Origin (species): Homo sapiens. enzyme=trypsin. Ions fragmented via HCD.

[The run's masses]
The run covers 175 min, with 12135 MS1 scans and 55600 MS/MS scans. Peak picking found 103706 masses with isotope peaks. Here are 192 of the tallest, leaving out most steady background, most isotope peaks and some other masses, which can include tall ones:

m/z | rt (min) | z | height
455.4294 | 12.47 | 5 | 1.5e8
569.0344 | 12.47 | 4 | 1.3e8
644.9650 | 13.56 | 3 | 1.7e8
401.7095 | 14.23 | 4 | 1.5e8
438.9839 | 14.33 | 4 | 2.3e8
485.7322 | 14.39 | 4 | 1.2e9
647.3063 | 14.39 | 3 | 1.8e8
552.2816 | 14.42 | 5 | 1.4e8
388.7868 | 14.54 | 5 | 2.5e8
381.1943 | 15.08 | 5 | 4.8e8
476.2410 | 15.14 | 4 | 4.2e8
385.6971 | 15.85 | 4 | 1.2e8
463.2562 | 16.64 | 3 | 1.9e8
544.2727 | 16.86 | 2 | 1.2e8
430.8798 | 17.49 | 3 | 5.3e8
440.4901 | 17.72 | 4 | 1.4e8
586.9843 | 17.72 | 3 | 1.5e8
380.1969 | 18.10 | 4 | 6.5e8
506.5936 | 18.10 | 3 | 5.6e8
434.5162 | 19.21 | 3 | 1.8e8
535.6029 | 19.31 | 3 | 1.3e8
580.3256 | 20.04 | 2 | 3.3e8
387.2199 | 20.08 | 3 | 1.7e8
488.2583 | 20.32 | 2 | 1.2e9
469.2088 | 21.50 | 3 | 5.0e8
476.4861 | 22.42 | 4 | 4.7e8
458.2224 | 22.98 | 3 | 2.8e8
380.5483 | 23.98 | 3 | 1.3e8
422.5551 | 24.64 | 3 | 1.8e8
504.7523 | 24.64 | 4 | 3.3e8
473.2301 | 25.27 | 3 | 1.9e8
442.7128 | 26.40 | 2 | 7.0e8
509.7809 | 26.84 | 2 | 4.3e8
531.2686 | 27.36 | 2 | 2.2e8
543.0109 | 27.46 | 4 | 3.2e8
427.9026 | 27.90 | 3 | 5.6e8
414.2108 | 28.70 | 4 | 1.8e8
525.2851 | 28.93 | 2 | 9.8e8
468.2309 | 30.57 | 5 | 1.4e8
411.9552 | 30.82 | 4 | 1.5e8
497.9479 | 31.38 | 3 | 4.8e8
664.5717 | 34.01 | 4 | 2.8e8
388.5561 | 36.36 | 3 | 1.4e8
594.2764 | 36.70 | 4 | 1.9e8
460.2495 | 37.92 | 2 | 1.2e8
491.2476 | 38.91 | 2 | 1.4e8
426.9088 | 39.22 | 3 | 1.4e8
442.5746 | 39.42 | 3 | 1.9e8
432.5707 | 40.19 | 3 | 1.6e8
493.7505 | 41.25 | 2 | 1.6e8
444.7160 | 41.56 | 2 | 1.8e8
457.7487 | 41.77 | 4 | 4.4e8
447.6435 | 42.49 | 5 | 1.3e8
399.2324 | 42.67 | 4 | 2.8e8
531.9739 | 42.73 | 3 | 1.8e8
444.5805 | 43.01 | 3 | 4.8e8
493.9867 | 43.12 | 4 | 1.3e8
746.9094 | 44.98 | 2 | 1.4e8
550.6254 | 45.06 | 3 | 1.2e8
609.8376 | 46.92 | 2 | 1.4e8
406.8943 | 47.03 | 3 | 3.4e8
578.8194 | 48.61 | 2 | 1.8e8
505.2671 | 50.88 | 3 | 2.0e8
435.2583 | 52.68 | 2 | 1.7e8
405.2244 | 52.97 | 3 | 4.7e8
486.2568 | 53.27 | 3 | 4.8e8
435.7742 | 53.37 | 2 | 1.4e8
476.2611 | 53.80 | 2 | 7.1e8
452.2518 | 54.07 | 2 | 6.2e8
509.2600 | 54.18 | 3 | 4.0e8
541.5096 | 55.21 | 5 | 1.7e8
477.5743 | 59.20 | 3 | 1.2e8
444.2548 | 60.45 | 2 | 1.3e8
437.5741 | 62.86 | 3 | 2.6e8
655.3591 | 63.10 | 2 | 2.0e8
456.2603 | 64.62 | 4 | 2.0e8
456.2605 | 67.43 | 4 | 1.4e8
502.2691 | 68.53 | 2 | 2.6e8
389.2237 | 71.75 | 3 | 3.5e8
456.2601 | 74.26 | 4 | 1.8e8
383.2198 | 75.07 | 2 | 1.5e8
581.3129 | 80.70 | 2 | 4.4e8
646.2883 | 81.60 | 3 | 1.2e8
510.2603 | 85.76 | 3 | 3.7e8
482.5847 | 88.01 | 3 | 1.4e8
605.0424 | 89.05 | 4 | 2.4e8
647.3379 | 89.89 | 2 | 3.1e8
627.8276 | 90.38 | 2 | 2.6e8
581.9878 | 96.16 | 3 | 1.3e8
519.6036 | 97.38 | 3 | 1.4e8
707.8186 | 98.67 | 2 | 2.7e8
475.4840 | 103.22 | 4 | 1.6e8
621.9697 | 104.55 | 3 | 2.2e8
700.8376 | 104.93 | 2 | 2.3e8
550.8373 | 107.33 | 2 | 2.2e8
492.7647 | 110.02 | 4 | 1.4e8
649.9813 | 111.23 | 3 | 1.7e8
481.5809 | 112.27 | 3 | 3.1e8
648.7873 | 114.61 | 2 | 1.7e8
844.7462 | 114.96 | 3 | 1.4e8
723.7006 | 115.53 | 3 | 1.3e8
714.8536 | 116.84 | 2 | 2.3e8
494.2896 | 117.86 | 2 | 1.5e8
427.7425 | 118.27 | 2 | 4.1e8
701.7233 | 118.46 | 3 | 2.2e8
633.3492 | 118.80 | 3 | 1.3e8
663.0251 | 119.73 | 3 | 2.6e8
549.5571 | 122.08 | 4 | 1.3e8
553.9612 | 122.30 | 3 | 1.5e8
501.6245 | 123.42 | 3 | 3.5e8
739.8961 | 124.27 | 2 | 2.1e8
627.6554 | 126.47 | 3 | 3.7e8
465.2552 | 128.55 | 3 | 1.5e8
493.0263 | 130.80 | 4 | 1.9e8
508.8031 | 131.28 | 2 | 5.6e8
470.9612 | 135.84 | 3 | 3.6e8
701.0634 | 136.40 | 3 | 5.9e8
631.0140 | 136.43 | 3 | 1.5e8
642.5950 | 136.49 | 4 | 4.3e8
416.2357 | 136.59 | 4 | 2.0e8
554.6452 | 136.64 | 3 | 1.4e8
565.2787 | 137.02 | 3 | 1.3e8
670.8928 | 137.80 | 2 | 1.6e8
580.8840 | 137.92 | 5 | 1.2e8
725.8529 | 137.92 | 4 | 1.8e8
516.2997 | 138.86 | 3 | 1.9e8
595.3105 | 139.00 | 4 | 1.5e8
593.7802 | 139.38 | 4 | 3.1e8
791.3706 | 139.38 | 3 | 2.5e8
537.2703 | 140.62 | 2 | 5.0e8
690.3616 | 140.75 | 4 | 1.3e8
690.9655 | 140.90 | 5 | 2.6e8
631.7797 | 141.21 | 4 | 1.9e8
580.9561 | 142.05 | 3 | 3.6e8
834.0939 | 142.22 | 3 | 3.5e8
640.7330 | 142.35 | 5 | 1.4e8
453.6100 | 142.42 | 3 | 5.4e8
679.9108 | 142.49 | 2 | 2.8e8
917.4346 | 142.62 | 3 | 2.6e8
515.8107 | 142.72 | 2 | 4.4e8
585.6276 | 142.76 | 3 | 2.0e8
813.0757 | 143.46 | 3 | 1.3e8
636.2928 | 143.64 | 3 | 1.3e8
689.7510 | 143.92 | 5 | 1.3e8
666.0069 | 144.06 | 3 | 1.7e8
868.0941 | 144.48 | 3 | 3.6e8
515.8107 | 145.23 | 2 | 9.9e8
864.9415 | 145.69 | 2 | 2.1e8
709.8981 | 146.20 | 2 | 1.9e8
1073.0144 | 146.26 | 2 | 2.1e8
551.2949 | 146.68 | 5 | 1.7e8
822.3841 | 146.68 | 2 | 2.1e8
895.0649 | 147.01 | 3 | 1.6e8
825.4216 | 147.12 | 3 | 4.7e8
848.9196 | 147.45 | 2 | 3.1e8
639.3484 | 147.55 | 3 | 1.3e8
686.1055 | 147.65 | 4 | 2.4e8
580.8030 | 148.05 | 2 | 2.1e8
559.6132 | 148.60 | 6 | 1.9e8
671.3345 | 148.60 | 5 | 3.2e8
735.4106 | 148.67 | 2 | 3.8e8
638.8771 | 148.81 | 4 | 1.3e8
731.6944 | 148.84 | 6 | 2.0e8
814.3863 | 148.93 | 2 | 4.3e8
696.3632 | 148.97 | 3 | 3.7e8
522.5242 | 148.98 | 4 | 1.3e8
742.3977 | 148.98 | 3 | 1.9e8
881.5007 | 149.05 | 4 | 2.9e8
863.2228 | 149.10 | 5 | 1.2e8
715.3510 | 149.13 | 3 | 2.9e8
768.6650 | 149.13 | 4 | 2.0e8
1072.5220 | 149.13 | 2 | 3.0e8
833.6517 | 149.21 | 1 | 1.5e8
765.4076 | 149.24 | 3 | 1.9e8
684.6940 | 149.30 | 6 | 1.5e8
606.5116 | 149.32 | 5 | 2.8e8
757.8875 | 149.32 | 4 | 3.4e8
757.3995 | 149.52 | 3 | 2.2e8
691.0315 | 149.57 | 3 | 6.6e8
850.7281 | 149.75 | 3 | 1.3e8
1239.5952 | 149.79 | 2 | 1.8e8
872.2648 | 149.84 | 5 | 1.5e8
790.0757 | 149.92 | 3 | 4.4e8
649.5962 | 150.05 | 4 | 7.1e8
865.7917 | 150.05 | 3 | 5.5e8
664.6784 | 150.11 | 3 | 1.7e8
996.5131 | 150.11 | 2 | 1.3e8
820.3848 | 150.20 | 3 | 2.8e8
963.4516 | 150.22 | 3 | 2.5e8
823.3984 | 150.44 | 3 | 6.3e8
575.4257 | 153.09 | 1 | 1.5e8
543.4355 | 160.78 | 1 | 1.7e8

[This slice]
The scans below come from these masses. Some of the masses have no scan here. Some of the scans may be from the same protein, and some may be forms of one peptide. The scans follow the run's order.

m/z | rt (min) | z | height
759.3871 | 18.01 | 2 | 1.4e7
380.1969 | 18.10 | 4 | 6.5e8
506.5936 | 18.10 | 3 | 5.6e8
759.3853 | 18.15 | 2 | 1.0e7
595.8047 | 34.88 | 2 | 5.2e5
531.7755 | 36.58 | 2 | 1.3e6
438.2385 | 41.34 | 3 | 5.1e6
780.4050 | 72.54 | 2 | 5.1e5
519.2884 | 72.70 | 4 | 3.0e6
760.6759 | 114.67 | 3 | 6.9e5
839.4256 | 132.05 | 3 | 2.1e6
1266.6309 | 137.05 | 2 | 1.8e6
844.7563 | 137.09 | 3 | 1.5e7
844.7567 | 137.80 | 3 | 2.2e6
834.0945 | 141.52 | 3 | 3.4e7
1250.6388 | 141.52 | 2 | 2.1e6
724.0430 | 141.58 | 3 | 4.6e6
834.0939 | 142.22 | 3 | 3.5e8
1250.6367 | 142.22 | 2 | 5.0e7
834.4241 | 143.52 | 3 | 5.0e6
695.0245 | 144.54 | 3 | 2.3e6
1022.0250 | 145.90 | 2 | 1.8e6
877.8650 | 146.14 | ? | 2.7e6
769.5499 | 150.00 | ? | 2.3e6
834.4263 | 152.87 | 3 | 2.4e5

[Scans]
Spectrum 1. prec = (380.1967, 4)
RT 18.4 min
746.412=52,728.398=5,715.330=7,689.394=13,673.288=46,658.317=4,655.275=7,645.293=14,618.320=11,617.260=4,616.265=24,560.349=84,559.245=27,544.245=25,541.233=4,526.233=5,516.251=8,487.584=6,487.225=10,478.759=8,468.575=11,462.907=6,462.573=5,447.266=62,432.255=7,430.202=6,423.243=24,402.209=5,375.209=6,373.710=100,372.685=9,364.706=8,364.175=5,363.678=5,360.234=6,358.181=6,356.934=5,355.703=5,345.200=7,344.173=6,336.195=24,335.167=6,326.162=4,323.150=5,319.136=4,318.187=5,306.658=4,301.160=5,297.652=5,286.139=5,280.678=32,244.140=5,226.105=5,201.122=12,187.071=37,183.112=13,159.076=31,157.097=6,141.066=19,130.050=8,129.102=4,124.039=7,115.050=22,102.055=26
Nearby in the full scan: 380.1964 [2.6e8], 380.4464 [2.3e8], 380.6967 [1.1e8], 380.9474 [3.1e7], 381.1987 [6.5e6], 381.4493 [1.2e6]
Proposed peptide: GGSRGEEVGELSRGK (confident, 99%)
Source protein: 2',3'-cyclic-nucleotide 3'-phosphodiesterase (CNP, P09543)
Peak assignments: imm. E 102.055; b2+ 115.050; y1-H2O+ 129.102; int VG 157.097; int GE-CO 159.076; int LS-H2O 183.112; int GE 187.071; int LS 201.122; int SR 244.140; y5++ 280.678; int EVG 286.139; int GSR 301.160; y6-H2O++ 336.195; y6++ 345.200; b4+ 358.181; y3+ 360.234; y7-H2O++ 364.706; y7++ 373.710; y8++ 423.243; int SRGE 430.202; y4+ 447.266; y13+++ 468.575; y9-H2O++ 478.759; y14+++ 487.584; a6+ 516.251; b6-H2O+ 526.233; b6+ 544.245; y5+ 560.349; a7+ 645.293; b7-H2O+ 655.275; b7+ 673.288; y6+ 689.394; y7-H2O+ 728.398; y7+ 746.412

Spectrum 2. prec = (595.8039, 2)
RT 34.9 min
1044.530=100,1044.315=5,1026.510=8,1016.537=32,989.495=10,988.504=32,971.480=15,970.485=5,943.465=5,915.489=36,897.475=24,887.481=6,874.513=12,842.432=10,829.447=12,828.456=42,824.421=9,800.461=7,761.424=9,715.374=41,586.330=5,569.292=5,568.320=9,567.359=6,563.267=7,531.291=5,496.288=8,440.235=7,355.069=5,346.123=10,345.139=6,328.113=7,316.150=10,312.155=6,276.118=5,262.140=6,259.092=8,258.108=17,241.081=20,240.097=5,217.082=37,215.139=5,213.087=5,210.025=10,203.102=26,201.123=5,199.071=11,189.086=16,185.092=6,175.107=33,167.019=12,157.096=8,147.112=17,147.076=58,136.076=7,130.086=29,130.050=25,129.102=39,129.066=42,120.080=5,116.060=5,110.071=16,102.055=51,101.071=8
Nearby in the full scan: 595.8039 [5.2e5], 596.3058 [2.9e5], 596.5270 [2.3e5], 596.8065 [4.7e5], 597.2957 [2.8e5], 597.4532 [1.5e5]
Proposed peptide: TTGARVELSEQ (confident, 99%)
Source protein: 2',3'-cyclic-nucleotide 3'-phosphodiesterase (CNP, P09543)
Peak assignments: imm. Q 101.071; imm. E 102.055; y1-H2O+ 129.066; y1-NH3+ 130.050; y1+ 147.076; a2+ 175.107; b2-H2O+ 185.092; int SE-CO 189.086; int SE-H2O 199.071; int LS 201.123; b2+ 203.102; int SE 217.082; y2-H2O+ 258.108; y2-NH3+ 259.092; y2+ 276.118; y3-H2O+ 345.139; y3-NH3+ 346.123; b6-H2O+ 568.320; b6+ 586.330; b7+ 715.374; a8+ 800.461; b8+ 828.456; y7-H2O+ 842.432; b9-H2O+ 897.475; b9+ 915.489; y9-H2O+ 970.485; y9-NH3+ 971.480; y9+ 988.504; a10+ 1016.537; b10+ 1044.530

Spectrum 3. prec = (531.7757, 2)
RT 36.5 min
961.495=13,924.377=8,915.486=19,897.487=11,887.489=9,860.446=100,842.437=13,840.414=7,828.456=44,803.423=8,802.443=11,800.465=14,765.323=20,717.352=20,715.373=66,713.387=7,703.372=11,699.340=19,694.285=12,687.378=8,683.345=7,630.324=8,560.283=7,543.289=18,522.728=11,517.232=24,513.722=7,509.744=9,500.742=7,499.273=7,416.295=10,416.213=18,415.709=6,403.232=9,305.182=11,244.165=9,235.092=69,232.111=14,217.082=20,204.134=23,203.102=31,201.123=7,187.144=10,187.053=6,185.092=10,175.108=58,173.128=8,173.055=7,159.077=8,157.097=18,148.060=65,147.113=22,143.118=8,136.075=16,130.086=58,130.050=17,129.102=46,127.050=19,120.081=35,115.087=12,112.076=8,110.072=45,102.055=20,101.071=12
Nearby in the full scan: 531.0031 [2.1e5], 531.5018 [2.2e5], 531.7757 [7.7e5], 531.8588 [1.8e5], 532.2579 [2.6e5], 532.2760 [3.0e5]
Against scan 2, this peptide measures about 128.06 Da lighter. Recurring here: scan 2's b2+, b7+, b8+ and b9+. Shifted by that mass: that scan's y2+ to 148.060 (y1+ here), y9+ to 860.446 (y8+ here).
Proposed peptide: TTGARVELSE (confident, 99%)
Source protein: 2',3'-cyclic-nucleotide 3'-phosphodiesterase (CNP, P09543)
Peak assignments: imm. E 102.055; y1-H2O+ 130.050; y1+ 148.060; int TG 159.077; int LS-CO 173.128; a2+ 175.108; b2-H2O+ 185.092; int LS 201.123; b2+ 203.102; y2-H2O+ 217.082; y2+ 235.092; a7+ 687.378; b7+ 715.373; a8+ 800.465; y7+ 803.423; b8+ 828.456; y8-H2O+ 842.437; y8+ 860.446; a9+ 887.489; b9+ 915.486; y9+ 961.495

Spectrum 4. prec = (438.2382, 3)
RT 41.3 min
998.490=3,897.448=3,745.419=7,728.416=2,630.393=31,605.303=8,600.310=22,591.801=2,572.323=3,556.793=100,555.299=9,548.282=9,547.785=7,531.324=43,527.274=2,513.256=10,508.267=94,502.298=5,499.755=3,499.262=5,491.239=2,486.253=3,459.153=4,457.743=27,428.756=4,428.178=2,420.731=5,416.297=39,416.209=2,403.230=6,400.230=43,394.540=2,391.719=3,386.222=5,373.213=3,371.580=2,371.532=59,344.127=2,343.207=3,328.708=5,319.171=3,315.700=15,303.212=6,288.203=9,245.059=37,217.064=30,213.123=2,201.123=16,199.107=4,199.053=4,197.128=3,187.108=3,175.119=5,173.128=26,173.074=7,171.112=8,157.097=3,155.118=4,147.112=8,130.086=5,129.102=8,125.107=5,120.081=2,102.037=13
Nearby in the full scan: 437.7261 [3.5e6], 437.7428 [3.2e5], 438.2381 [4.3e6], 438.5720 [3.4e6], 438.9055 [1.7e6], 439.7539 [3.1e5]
Proposed peptide: LSPTDNLPRGSR (confident, 99%)
Source protein: 2',3'-cyclic-nucleotide 3'-phosphodiesterase (CNP, P09543)
Peak assignments: int PT-CO 171.112; a2+ 173.128; y1+ 175.119; int PT 199.107; b2+ 201.123; y3+ 319.171; y6++ 343.207; y10+++ 371.532; y7-NH3++ 391.719; y7++ 400.230; int PTDN 428.178; y8++ 457.743; y9-H2O++ 499.262; y9-NH3++ 499.755; y9++ 508.267; y10-H2O++ 547.785; y10-NH3++ 548.282; y5-NH3+ 555.299; y10++ 556.793; y5+ 572.323; y11-NH3++ 591.801; y11++ 600.310; y8-NH3+ 897.448; y9-NH3+ 998.490

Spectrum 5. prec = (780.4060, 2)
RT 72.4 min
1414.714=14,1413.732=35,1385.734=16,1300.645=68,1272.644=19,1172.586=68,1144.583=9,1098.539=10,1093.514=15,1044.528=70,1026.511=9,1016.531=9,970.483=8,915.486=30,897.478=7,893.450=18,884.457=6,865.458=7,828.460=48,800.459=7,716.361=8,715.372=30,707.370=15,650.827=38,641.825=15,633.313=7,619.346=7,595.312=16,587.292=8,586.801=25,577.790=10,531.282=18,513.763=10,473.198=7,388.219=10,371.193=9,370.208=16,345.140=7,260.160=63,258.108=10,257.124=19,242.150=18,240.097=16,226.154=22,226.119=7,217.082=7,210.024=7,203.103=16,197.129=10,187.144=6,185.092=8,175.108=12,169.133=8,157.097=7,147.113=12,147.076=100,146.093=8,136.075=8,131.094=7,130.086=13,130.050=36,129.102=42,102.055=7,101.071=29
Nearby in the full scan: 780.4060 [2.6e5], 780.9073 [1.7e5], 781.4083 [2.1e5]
Relative to scan 2, the neutral mass is about 369.20 Da heavier. Recurring here: scan 2's b2+, b7+, b8+, b9+, b10+ and y1+.
Proposed peptide: TTGARVELSEQQLQ (confident, 99%)
Source protein: 2',3'-cyclic-nucleotide 3'-phosphodiesterase (CNP, P09543)
Peak assignments: imm. Q 101.071; imm. E 102.055; y1-NH3+ 130.050; y1+ 147.076; a2+ 175.108; b2-H2O+ 185.092; b2+ 203.103; int SE 217.082; int EQ-H2O 240.097; y2-H2O+ 242.150; int QQ 257.124; int EQ 258.108; y2+ 260.160; int SEQ 345.140; y3-H2O+ 370.208; y3-NH3+ 371.193; y3+ 388.219; int SEQQ 473.198; b10-H2O++ 513.763; b11-H2O++ 577.790; b11++ 586.801; b12-H2O++ 641.825; b12++ 650.827; b13++ 707.370; b7+ 715.372; a8+ 800.459; b8+ 828.460; b9-H2O+ 897.478; b9+ 915.486; a10+ 1016.531; b10-H2O+ 1026.511; b10+ 1044.528; b11+ 1172.586; b12+ 1300.645; a13+ 1385.734; b13+ 1413.732

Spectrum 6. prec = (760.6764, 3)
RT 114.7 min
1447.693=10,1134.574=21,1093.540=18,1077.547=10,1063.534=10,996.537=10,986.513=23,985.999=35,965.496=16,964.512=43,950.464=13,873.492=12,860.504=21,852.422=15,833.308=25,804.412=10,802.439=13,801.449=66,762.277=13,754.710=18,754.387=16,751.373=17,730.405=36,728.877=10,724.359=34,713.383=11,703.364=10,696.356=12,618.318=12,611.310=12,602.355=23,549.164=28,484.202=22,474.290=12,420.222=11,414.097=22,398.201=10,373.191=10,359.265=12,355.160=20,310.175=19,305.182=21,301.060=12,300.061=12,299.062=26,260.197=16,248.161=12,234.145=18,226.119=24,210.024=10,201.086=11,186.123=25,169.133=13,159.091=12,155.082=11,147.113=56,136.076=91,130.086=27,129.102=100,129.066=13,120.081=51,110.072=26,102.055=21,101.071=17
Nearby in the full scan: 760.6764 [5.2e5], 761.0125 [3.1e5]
Proposed peptide: FC[Trioxidation]DYGKAPGAEEYAQQDVLK (fairly confident, 85%)
Source protein: 2',3'-cyclic-nucleotide 3'-phosphodiesterase (CNP, P09543)
Peak assignments: imm. Q 101.071; imm. E 102.055; imm. F 120.081; int GA 129.066; y1-H2O+ 129.102; y1-NH3+ 130.086; imm. Y 136.076; y1+ 147.113; int PG 155.082; int GK 186.123; int AE 201.086; int APG 226.119; y2+ 260.197; int PGAE 355.160; y3+ 359.265; b3+ 414.097; int YGKA 420.222; y4+ 474.290; int PGAEE 484.202; y5+ 602.355; y6-NH3+ 713.383; y13++ 724.359; y6+ 730.405; y14-NH3++ 751.373; b6+ 762.277; y7+ 801.449; b7+ 833.308; y16++ 852.422; y8+ 964.512; y9+ 1093.540; y13+ 1447.693

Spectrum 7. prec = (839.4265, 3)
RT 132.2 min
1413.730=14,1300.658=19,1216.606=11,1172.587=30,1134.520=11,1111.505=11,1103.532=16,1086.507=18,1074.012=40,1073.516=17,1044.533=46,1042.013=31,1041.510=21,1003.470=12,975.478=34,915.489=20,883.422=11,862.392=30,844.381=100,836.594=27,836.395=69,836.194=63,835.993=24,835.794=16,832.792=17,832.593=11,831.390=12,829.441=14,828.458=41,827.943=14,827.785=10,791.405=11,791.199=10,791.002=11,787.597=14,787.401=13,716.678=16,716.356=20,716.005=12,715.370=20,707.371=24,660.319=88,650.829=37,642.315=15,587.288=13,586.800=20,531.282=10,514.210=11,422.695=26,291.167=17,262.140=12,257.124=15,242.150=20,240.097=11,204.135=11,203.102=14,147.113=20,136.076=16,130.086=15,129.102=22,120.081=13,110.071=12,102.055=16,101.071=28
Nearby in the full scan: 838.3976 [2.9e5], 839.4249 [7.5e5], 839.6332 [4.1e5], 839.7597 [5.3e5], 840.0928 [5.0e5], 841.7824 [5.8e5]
Compared with scan 5, the neutral mass is about 956.46 Da heavier. Recurring here: scan 5's b9+, b10+, b11+, b11++, b12+, b12++, b13+ and b13++. Moved by the same mass: that scan's y1+ to 1103.532 (y9+ here).
Proposed peptide: TTGARVELSEQQLQLW[Oxidation]PSDVDK (fairly confident, 90%)
Source protein: 2',3'-cyclic-nucleotide 3'-phosphodiesterase (CNP, P09543)
Peak assignments: imm. Q 101.071; imm. E 102.055; y1-H2O+ 129.102; y1-NH3+ 130.086; y1+ 147.113; b2+ 203.102; int QL 242.150; int QQ 257.124; y2+ 262.140; y7-H2O++ 422.695; b11++ 586.800; y6-H2O+ 642.315; b12++ 650.829; y6+ 660.319; b13++ 707.371; b7+ 715.370; b15++ 827.943; b8+ 828.458; y14-NH3++ 836.395; y7-H2O+ 844.381; y7+ 862.392; b9+ 915.489; y8+ 975.478; b10+ 1044.533; y9-NH3+ 1086.507; y9+ 1103.532; b11+ 1172.587; b12+ 1300.658; b13+ 1413.730

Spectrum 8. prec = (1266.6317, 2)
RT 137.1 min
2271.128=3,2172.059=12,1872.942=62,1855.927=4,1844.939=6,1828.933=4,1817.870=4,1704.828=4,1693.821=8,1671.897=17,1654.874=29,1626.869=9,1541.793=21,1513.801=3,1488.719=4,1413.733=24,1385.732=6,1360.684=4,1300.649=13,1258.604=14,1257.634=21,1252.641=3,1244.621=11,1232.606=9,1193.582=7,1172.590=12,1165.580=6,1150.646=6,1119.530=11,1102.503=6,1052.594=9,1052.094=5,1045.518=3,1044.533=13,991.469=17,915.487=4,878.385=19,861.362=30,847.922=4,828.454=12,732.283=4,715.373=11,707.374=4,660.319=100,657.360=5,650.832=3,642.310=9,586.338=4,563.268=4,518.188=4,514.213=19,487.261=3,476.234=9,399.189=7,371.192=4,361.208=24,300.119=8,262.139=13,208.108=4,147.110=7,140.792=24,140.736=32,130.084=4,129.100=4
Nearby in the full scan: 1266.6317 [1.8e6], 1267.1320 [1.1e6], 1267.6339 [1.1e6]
Against scan 7, this peptide measures about 15.99 Da heavier. The peaks in common include that scan's b11+, b12+, b12++, b13+, b13++, y1+, y2+ and y6+. Moved by the same mass: scan 7's y7+ to 878.385, y8+ to 991.469, y9+ to 1119.530.
Proposed peptide: TTGARVELSEQQLQLW[Dioxidation]PSDVDK (fairly confident, 90%)
Source protein: 2',3'-cyclic-nucleotide 3'-phosphodiesterase (CNP, P09543)
Peak assignments: y1-NH3+ 130.084; y1+ 147.110; y2+ 262.139; int PSD 300.119; y3+ 361.208; int PSDV 399.189; y4+ 476.234; b5+ 487.261; int PSDVD 514.213; int W[Dioxidation]PSD 518.188; y5+ 563.268; b6+ 586.338; y6-H2O+ 642.310; b12++ 650.832; y6+ 660.319; b13++ 707.374; b7+ 715.373; b8+ 828.454; y7-NH3+ 861.362; y7+ 878.385; b9+ 915.487; y8+ 991.469; b10+ 1044.533; y9-NH3+ 1102.503; y9+ 1119.530; y20++ 1165.580; b11+ 1172.590; b21++ 1193.582; y10+ 1232.606; p-H2O++ 1257.634; b12+ 1300.649; y11+ 1360.684; a13+ 1385.732; b13+ 1413.733; y12+ 1488.719; a14+ 1513.801; b14+ 1541.793; a15+ 1626.869; b15+ 1654.874; y14+ 1704.828; y15+ 1817.870; a16+ 1844.939; b16-NH3+ 1855.927; b16+ 1872.942; b19+ 2172.059; b20+ 2271.128

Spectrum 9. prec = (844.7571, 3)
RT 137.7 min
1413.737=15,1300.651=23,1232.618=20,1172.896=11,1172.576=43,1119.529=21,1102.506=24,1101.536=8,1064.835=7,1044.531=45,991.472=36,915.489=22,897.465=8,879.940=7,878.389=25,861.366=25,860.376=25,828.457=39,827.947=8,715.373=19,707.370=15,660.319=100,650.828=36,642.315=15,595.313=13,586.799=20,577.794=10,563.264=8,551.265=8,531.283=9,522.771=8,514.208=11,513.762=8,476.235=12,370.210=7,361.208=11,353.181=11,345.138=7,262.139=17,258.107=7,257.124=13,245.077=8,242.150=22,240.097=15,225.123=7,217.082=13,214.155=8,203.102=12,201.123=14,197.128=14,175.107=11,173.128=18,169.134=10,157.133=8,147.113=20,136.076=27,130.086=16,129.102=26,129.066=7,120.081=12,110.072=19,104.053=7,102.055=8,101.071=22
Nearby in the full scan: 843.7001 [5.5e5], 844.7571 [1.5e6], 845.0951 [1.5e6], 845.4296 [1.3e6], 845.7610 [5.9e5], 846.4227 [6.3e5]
Same neutral mass as scan 8, in a different charge state. Shared peaks include scan 8's y3+, y4+, y5+, y6+, y7+, y8+, y9+ and y10+.
Proposed peptide: TTGARVELSEQQLQLW[Dioxidation]PSDVDK (fairly confident, 90%)
Source protein: 2',3'-cyclic-nucleotide 3'-phosphodiesterase (CNP, P09543)
Peak assignments: imm. Q 101.071; imm. E 102.055; int GA 129.066; y1-H2O+ 129.102; y1-NH3+ 130.086; y1+ 147.113; int LS-CO 173.128; a2+ 175.107; int LS 201.123; b2+ 203.102; int QL-CO 214.155; int SE 217.082; int EQ-H2O 240.097; int QL 242.150; int QQ 257.124; int EQ 258.107; y2+ 262.139; int SEQ 345.138; y3+ 361.208; int QQL 370.210; y4+ 476.235; b10-H2O++ 513.762; b10++ 522.771; y9-H2O++ 551.265; y5+ 563.264; b11-H2O++ 577.794; b11++ 586.799; y6-H2O+ 642.315; b12++ 650.828; y6+ 660.319; b13++ 707.370; b7+ 715.373; b15++ 827.947; b8+ 828.457; y7-H2O+ 860.376; y7-NH3+ 861.366; y7+ 878.389; b9+ 915.489; y8+ 991.472; b10+ 1044.531; y9-NH3+ 1102.506; y9+ 1119.529; y10+ 1232.618; b12+ 1300.651; b13+ 1413.737

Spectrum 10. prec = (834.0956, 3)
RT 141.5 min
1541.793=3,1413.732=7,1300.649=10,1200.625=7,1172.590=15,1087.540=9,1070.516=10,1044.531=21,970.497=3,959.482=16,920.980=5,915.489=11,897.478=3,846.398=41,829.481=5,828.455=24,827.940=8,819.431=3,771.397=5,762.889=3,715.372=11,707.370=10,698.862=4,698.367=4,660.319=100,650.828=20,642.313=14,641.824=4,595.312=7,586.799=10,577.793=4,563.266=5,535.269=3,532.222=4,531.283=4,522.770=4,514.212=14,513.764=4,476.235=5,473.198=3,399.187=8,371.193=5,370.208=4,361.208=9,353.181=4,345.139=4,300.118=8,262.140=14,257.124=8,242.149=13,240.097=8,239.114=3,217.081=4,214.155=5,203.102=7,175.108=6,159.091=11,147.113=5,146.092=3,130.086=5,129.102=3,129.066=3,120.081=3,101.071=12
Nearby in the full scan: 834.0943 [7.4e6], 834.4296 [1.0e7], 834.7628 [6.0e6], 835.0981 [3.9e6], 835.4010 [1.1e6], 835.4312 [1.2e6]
Compared with scan 7, the neutral mass is about 15.99 Da lighter. The peaks in common include scan 7's b12+, b12++, b13+, b13++, b15++, y1+, y2+ and y6+. Shifted by that mass: scan 7's y7+ to 846.398, y8+ to 959.482, y9+ to 1087.540.
Proposed peptide: TTGARVELSEQQLQLWPSDVDK (confident, 99%)
Source protein: 2',3'-cyclic-nucleotide 3'-phosphodiesterase (CNP, P09543)
Peak assignments: imm. Q 101.071; int GA 129.066; y1-H2O+ 129.102; y1-NH3+ 130.086; y1+ 147.113; imm. W 159.091; a2+ 175.108; b2+ 203.102; int QL-CO 214.155; int SE 217.081; int QL 242.149; int QQ 257.124; y2+ 262.140; int PSD 300.118; int SEQ 345.139; y3+ 361.208; int QQL 370.208; int PSDV 399.187; int SEQQ 473.198; y4+ 476.235; b10-H2O++ 513.764; int PSDVD 514.212; b10++ 522.770; y9-H2O++ 535.269; y5+ 563.266; b11-H2O++ 577.793; b11++ 586.799; b12-H2O++ 641.824; y6-H2O+ 642.313; b12++ 650.828; y6+ 660.319; b13-H2O++ 698.367; b13-NH3++ 698.862; b13++ 707.370; b7+ 715.372; b14-NH3++ 762.889; b14++ 771.397; b15-NH3++ 819.431; b15++ 827.940; b8+ 828.455; y7+ 846.398; b9-H2O+ 897.478; b9+ 915.489; b16++ 920.980; y8+ 959.482; b10+ 1044.531; y9+ 1087.540; b11+ 1172.590; y10+ 1200.625; b12+ 1300.649; b13+ 1413.732; b14+ 1541.793

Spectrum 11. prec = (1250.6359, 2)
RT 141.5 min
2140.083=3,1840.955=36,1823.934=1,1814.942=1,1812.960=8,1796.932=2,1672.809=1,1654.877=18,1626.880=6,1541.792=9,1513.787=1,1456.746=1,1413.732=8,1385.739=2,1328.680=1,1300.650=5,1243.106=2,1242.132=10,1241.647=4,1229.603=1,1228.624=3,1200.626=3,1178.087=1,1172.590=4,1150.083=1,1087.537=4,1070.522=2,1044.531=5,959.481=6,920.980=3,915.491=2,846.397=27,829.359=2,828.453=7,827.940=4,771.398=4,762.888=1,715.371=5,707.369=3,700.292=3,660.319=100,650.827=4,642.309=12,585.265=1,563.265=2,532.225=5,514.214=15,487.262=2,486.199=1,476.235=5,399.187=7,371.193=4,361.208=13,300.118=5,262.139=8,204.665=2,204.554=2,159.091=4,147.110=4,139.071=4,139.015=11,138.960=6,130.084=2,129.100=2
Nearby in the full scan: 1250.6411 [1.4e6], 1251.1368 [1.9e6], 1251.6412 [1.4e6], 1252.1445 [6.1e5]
The same neutral mass as scan 10, at another charge and at about the same time. Recurring here: that scan's y3+, y4+, y5+, y6+, y7+, y8+, y9+ and y10+.
Proposed peptide: TTGARVELSEQQLQLWPSDVDK (confident, 99%)
Source protein: 2',3'-cyclic-nucleotide 3'-phosphodiesterase (CNP, P09543)
Peak assignments: y1-NH3+ 130.084; y1+ 147.110; imm. W 159.091; y2+ 262.139; int PSD 300.118; y3+ 361.208; int PSDV 399.187; y4+ 476.235; int WPSD 486.199; b5+ 487.262; int PSDVD 514.214; y5+ 563.265; y6-H2O+ 642.309; b12++ 650.827; y6+ 660.319; b13++ 707.369; b7+ 715.371; b14-NH3++ 762.888; b14++ 771.398; b15++ 827.940; b8+ 828.453; y7+ 846.397; b9+ 915.491; b16++ 920.980; y8+ 959.481; b10+ 1044.531; y9+ 1087.537; b11+ 1172.590; y10+ 1200.626; p-NH3++ 1242.132; b12+ 1300.650; y11+ 1328.680; a13+ 1385.739; b13+ 1413.732; y12+ 1456.746; a14+ 1513.787; b14+ 1541.792; a15+ 1626.880; b15+ 1654.877; y14+ 1672.809; a16+ 1812.960; b16-NH3+ 1823.934; b16+ 1840.955

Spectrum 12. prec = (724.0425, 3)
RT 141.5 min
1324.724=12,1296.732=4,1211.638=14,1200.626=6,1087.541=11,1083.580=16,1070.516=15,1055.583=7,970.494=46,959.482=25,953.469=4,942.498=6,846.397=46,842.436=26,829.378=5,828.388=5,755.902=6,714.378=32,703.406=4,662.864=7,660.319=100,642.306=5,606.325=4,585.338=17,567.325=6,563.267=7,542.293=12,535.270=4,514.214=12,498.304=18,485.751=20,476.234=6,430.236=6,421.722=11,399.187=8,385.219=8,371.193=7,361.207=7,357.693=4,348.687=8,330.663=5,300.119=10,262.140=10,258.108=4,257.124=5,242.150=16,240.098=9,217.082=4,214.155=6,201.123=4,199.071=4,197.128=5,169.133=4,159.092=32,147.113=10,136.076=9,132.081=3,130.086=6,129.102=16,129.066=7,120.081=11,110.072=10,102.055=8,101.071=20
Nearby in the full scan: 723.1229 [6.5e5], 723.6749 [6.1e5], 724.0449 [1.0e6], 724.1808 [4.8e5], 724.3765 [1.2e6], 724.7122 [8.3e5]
Relative to scan 11, the neutral mass is about 330.15 Da lighter. The peaks in common include that scan's y3+, y4+, y5+, y6+, y7+, y8+, y9+ and y10+. Shifted by that mass: scan 11's b7+ to 385.219 (b3+ here), b8+ to 498.304 (b4+ here), b9+ to 585.338 (b5+ here), b10+ to 714.378 (b6+ here), b11+ to 842.436 (b7+ here).
Proposed peptide: RVELSEQQLQLWPSDVDK (confident, 99%)
Source protein: 2',3'-cyclic-nucleotide 3'-phosphodiesterase (CNP, P09543)
Peak assignments: imm. Q 101.071; imm. E 102.055; b2-NH3++ 120.081; y1-H2O+ 129.102; y1-NH3+ 130.086; y1+ 147.113; imm. W 159.092; int SE-H2O 199.071; int LS 201.123; int QL-CO 214.155; int SE 217.082; int EQ-H2O 240.098; int QL 242.150; int QQ 257.124; int EQ 258.108; y2+ 262.140; int PSD 300.119; y6++ 330.663; b6-H2O++ 348.687; b6++ 357.693; y3+ 361.207; b3+ 385.219; int PSDV 399.187; b7++ 421.722; y4+ 476.234; b8++ 485.751; b4+ 498.304; int PSDVD 514.214; y9-H2O++ 535.270; b9++ 542.293; y5+ 563.267; b5-H2O+ 567.325; b5+ 585.338; b10++ 606.325; y6-H2O+ 642.306; y6+ 660.319; b11++ 662.864; b6+ 714.378; b12++ 755.902; y7-H2O+ 828.388; y7-NH3+ 829.378; b7+ 842.436; y7+ 846.397; a8+ 942.498; b8-NH3+ 953.469; y8+ 959.482; b8+ 970.494; a9+ 1055.583; y9-NH3+ 1070.516; b9+ 1083.580; y9+ 1087.541; y10+ 1200.626; b10+ 1211.638; a11+ 1296.732; b11+ 1324.724

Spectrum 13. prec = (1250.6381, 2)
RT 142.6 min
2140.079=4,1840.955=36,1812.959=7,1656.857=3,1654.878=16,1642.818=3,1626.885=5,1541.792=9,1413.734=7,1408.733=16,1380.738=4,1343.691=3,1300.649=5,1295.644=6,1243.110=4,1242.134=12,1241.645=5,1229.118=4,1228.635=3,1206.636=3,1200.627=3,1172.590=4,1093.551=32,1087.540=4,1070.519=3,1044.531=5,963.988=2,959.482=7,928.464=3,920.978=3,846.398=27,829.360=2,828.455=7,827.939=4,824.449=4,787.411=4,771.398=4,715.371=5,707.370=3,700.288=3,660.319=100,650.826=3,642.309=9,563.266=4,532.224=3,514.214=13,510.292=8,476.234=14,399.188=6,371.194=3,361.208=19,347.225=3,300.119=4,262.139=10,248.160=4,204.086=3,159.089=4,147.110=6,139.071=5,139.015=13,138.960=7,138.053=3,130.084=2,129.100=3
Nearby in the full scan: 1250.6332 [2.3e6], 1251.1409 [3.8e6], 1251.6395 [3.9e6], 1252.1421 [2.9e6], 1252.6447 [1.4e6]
The same neutral mass as scan 10, at another charge. Recurring here: scan 10's y3+, y4+, y5+, y6+, y7+, y8+, y9+ and y10+.
Proposed peptide: TTGARVELSEQQLQLWPSDVDK (confident, 99%)
Source protein: 2',3'-cyclic-nucleotide 3'-phosphodiesterase (CNP, P09543)
Peak assignments: y1-NH3+ 130.084; y1+ 147.110; imm. W 159.089; y2+ 262.139; int PSD 300.119; y3+ 361.208; int PSDV 399.188; y4+ 476.234; int PSDVD 514.214; y5+ 563.266; y6-H2O+ 642.309; b12++ 650.826; y6+ 660.319; b13++ 707.370; b7+ 715.371; b14++ 771.398; b15++ 827.939; b8+ 828.455; y7+ 846.398; b16++ 920.978; y8+ 959.482; b10+ 1044.531; y9+ 1087.540; b11+ 1172.590; y10+ 1200.627; p-NH3++ 1242.134; b12+ 1300.649; b13+ 1413.734; b14+ 1541.792; a15+ 1626.885; b15+ 1654.878; a16+ 1812.959; b16+ 1840.955; b19+ 2140.079

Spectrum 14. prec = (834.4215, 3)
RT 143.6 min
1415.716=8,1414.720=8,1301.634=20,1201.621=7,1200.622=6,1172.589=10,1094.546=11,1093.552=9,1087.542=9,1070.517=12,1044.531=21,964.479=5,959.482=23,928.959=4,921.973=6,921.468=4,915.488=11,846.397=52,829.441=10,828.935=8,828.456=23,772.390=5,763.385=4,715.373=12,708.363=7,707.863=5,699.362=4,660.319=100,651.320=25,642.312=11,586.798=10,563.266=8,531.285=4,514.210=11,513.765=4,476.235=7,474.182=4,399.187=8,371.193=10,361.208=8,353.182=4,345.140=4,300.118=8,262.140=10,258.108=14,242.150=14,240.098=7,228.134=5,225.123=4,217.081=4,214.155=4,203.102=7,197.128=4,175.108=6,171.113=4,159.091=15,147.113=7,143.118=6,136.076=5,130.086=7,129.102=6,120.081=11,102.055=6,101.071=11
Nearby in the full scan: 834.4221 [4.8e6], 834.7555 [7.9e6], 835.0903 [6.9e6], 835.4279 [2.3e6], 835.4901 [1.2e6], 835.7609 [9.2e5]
Compared with scan 10, this peptide measures about 0.98 Da heavier. The peaks in common include scan 10's y3+, y4+, y5+, y6+, y7+, y8+, y9+ and y10+. Moved by the same mass, divided by the ion's charge: scan 10's b12+ to 1301.634, b12++ to 651.320, b13+ to 1414.720, b13++ to 707.863, b16++ to 921.468.
Proposed peptide: TTGARVELSEQQ[Deamidated]LQLWPSDVDK (confident, 99%)
Source protein: 2',3'-cyclic-nucleotide 3'-phosphodiesterase (CNP, P09543)
Peak assignments: imm. Q 101.071; imm. E 102.055; y1-H2O+ 129.102; y1-NH3+ 130.086; y1+ 147.113; imm. W 159.091; a2+ 175.108; b2+ 203.102; int LQ-CO 214.155; int SE 217.081; int EQ-H2O 240.098; int LQ 242.150; int EQ 258.108; y2+ 262.140; int PSD 300.118; int SEQ 345.140; y3+ 361.208; int QQ[Deamidated]L 371.193; int PSDV 399.187; int SEQQ[Deamidated] 474.182; y4+ 476.235; b10-H2O++ 513.765; y5+ 563.266; b11++ 586.798; y6-H2O+ 642.312; b12++ 651.320; y6+ 660.319; b13++ 707.863; b13++ M+1 708.363; b7+ 715.373; b8+ 828.456; y7+ 846.397; b9+ 915.488; b16++ 921.468; b16++ M+1 921.973; y8+ 959.482; b10+ 1044.531; y9-NH3+ 1070.517; y9+ 1087.542; b11+ 1172.589; y10+ 1200.622; y10+ M+1 1201.621; b12+ 1301.634; b13+ 1414.720; b13+ M+1 1415.716

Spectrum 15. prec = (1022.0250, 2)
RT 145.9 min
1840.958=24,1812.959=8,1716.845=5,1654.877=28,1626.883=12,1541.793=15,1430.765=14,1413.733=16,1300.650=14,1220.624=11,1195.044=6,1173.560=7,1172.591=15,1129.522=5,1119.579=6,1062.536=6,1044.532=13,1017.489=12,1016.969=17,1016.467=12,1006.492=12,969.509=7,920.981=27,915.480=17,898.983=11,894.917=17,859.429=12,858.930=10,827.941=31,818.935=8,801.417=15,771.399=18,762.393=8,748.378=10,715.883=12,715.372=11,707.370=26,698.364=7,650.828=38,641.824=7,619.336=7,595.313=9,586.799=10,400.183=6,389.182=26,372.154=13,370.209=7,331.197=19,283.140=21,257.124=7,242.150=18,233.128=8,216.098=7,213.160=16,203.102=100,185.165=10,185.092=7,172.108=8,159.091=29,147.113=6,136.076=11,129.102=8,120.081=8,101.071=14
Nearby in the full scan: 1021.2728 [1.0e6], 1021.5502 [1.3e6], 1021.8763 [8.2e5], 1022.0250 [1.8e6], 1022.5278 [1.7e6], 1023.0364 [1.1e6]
Against scan 11, this peptide measures about 457.22 Da lighter. The peaks in common include scan 11's b13+, b13++, b14+, b14++, b15+, b15++, b16+ and b16++. Shifted by that mass: that scan's y7+ to 389.182 (y3+ here).
Proposed peptide: TTGARVELSEQQLQLWPS (confident, 99%)
Source protein: 2',3'-cyclic-nucleotide 3'-phosphodiesterase (CNP, P09543)
Peak assignments: imm. Q 101.071; imm. W 159.091; b2-H2O+ 185.092; b2+ 203.102; int QL 242.150; int QQ 257.124; int QQL 370.209; y3+ 389.182; b11++ 586.799; b12-H2O++ 641.824; b12++ 650.828; b13-H2O++ 698.364; b13++ 707.370; b7+ 715.372; b14-H2O++ 762.393; b14++ 771.399; b15-H2O++ 818.935; b15++ 827.941; b16++ 920.981; b17++ 969.509; b10+ 1044.532; b11+ 1172.591; b12+ 1300.650; b13+ 1413.733; b14+ 1541.793; a15+ 1626.883; b15+ 1654.877; a16+ 1812.959; b16+ 1840.958

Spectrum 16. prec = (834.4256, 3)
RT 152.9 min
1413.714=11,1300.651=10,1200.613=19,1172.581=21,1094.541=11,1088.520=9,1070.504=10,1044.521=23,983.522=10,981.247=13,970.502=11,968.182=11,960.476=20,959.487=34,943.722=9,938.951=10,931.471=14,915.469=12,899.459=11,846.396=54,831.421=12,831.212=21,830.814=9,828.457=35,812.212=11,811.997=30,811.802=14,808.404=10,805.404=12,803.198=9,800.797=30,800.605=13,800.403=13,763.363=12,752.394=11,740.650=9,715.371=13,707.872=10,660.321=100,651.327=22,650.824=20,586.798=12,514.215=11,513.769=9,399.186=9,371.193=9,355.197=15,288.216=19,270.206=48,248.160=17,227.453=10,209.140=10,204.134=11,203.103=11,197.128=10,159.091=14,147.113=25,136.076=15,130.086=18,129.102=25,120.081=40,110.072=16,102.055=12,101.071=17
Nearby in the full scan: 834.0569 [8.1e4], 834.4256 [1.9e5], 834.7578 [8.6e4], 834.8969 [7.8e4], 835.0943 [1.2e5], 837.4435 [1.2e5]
Proposed peptide: TTGARVELSEQQLQLWPSDVDK via the M+1 peak (fairly confident, 85%); else TTGARVELSEQQLQ[Deamidated]LWPSDVDK (doubtful, 5%)
The 1 Da shift has two readings: isotope or deamidation.
Source protein: 2',3'-cyclic-nucleotide 3'-phosphodiesterase (CNP, P09543)
Peak assignments, assuming the first: imm. Q 101.071; imm. E 102.055; y1-H2O+ 129.102; y1-NH3+ 130.086; y1+ 147.113; imm. W 159.091; b2+ 203.103; int PSDV 399.186; b10-H2O++ 513.769; int PSDVD 514.215; b11++ 586.798; b12++ 650.824; b12++ M+1 651.327; y6+ 660.321; b7+ 715.371; b8+ 828.457; y7+ 846.396; y8+ 959.487; b10+ 1044.521; y9-NH3+ 1070.504; b11+ 1172.581; y10+ 1200.613; b12+ 1300.651; b13+ 1413.714

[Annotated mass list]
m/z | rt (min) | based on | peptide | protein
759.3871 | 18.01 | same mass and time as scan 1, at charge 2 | GGSRGEEVGELSRGK | CNP
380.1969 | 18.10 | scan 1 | GGSRGEEVGELSRGK | CNP
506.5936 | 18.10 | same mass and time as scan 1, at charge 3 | GGSRGEEVGELSRGK | CNP
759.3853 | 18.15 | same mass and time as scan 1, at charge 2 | GGSRGEEVGELSRGK | CNP
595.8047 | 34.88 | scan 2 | TTGARVELSEQ | CNP
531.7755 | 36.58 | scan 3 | TTGARVELSE | CNP
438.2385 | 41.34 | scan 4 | LSPTDNLPRGSR | CNP
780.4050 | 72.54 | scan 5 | TTGARVELSEQQLQ | CNP
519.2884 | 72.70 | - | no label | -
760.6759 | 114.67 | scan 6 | FC[Trioxidation]DYGKAPGAEEYAQQDVLK | CNP
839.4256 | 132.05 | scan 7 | TTGARVELSEQQLQLW[Oxidation]PSDVDK | CNP
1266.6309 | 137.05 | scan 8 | TTGARVELSEQQLQLW[Dioxidation]PSDVDK | CNP
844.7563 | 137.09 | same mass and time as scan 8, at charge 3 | TTGARVELSEQQLQLW[Dioxidation]PSDVDK | CNP
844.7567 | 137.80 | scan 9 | TTGARVELSEQQLQLW[Dioxidation]PSDVDK | CNP
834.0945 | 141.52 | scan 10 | TTGARVELSEQQLQLWPSDVDK | CNP
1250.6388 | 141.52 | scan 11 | TTGARVELSEQQLQLWPSDVDK | CNP
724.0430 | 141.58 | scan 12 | RVELSEQQLQLWPSDVDK | CNP
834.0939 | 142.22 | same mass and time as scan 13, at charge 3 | TTGARVELSEQQLQLWPSDVDK | CNP
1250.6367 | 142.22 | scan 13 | TTGARVELSEQQLQLWPSDVDK | CNP
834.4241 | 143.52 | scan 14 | TTGARVELSEQQ[Deamidated]LQLWPSDVDK | CNP
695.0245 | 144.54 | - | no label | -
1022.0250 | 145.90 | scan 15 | TTGARVELSEQQLQLWPS | CNP
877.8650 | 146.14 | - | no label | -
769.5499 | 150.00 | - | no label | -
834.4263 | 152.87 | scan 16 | TTGARVELSEQQLQLWPSDVDK via the M+1 peak | CNP

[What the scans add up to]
- Scans 1, 2, 3, 4, 5, 6, 7, 8, 9, 10, 11, 12, 13, 14, 15 and 16: 9 peptides of 2',3'-cyclic-nucleotide 3'-phosphodiesterase (CNP, P09543). These scans cover residues 256-275, 295-328 and 357-371 of its 421 residues.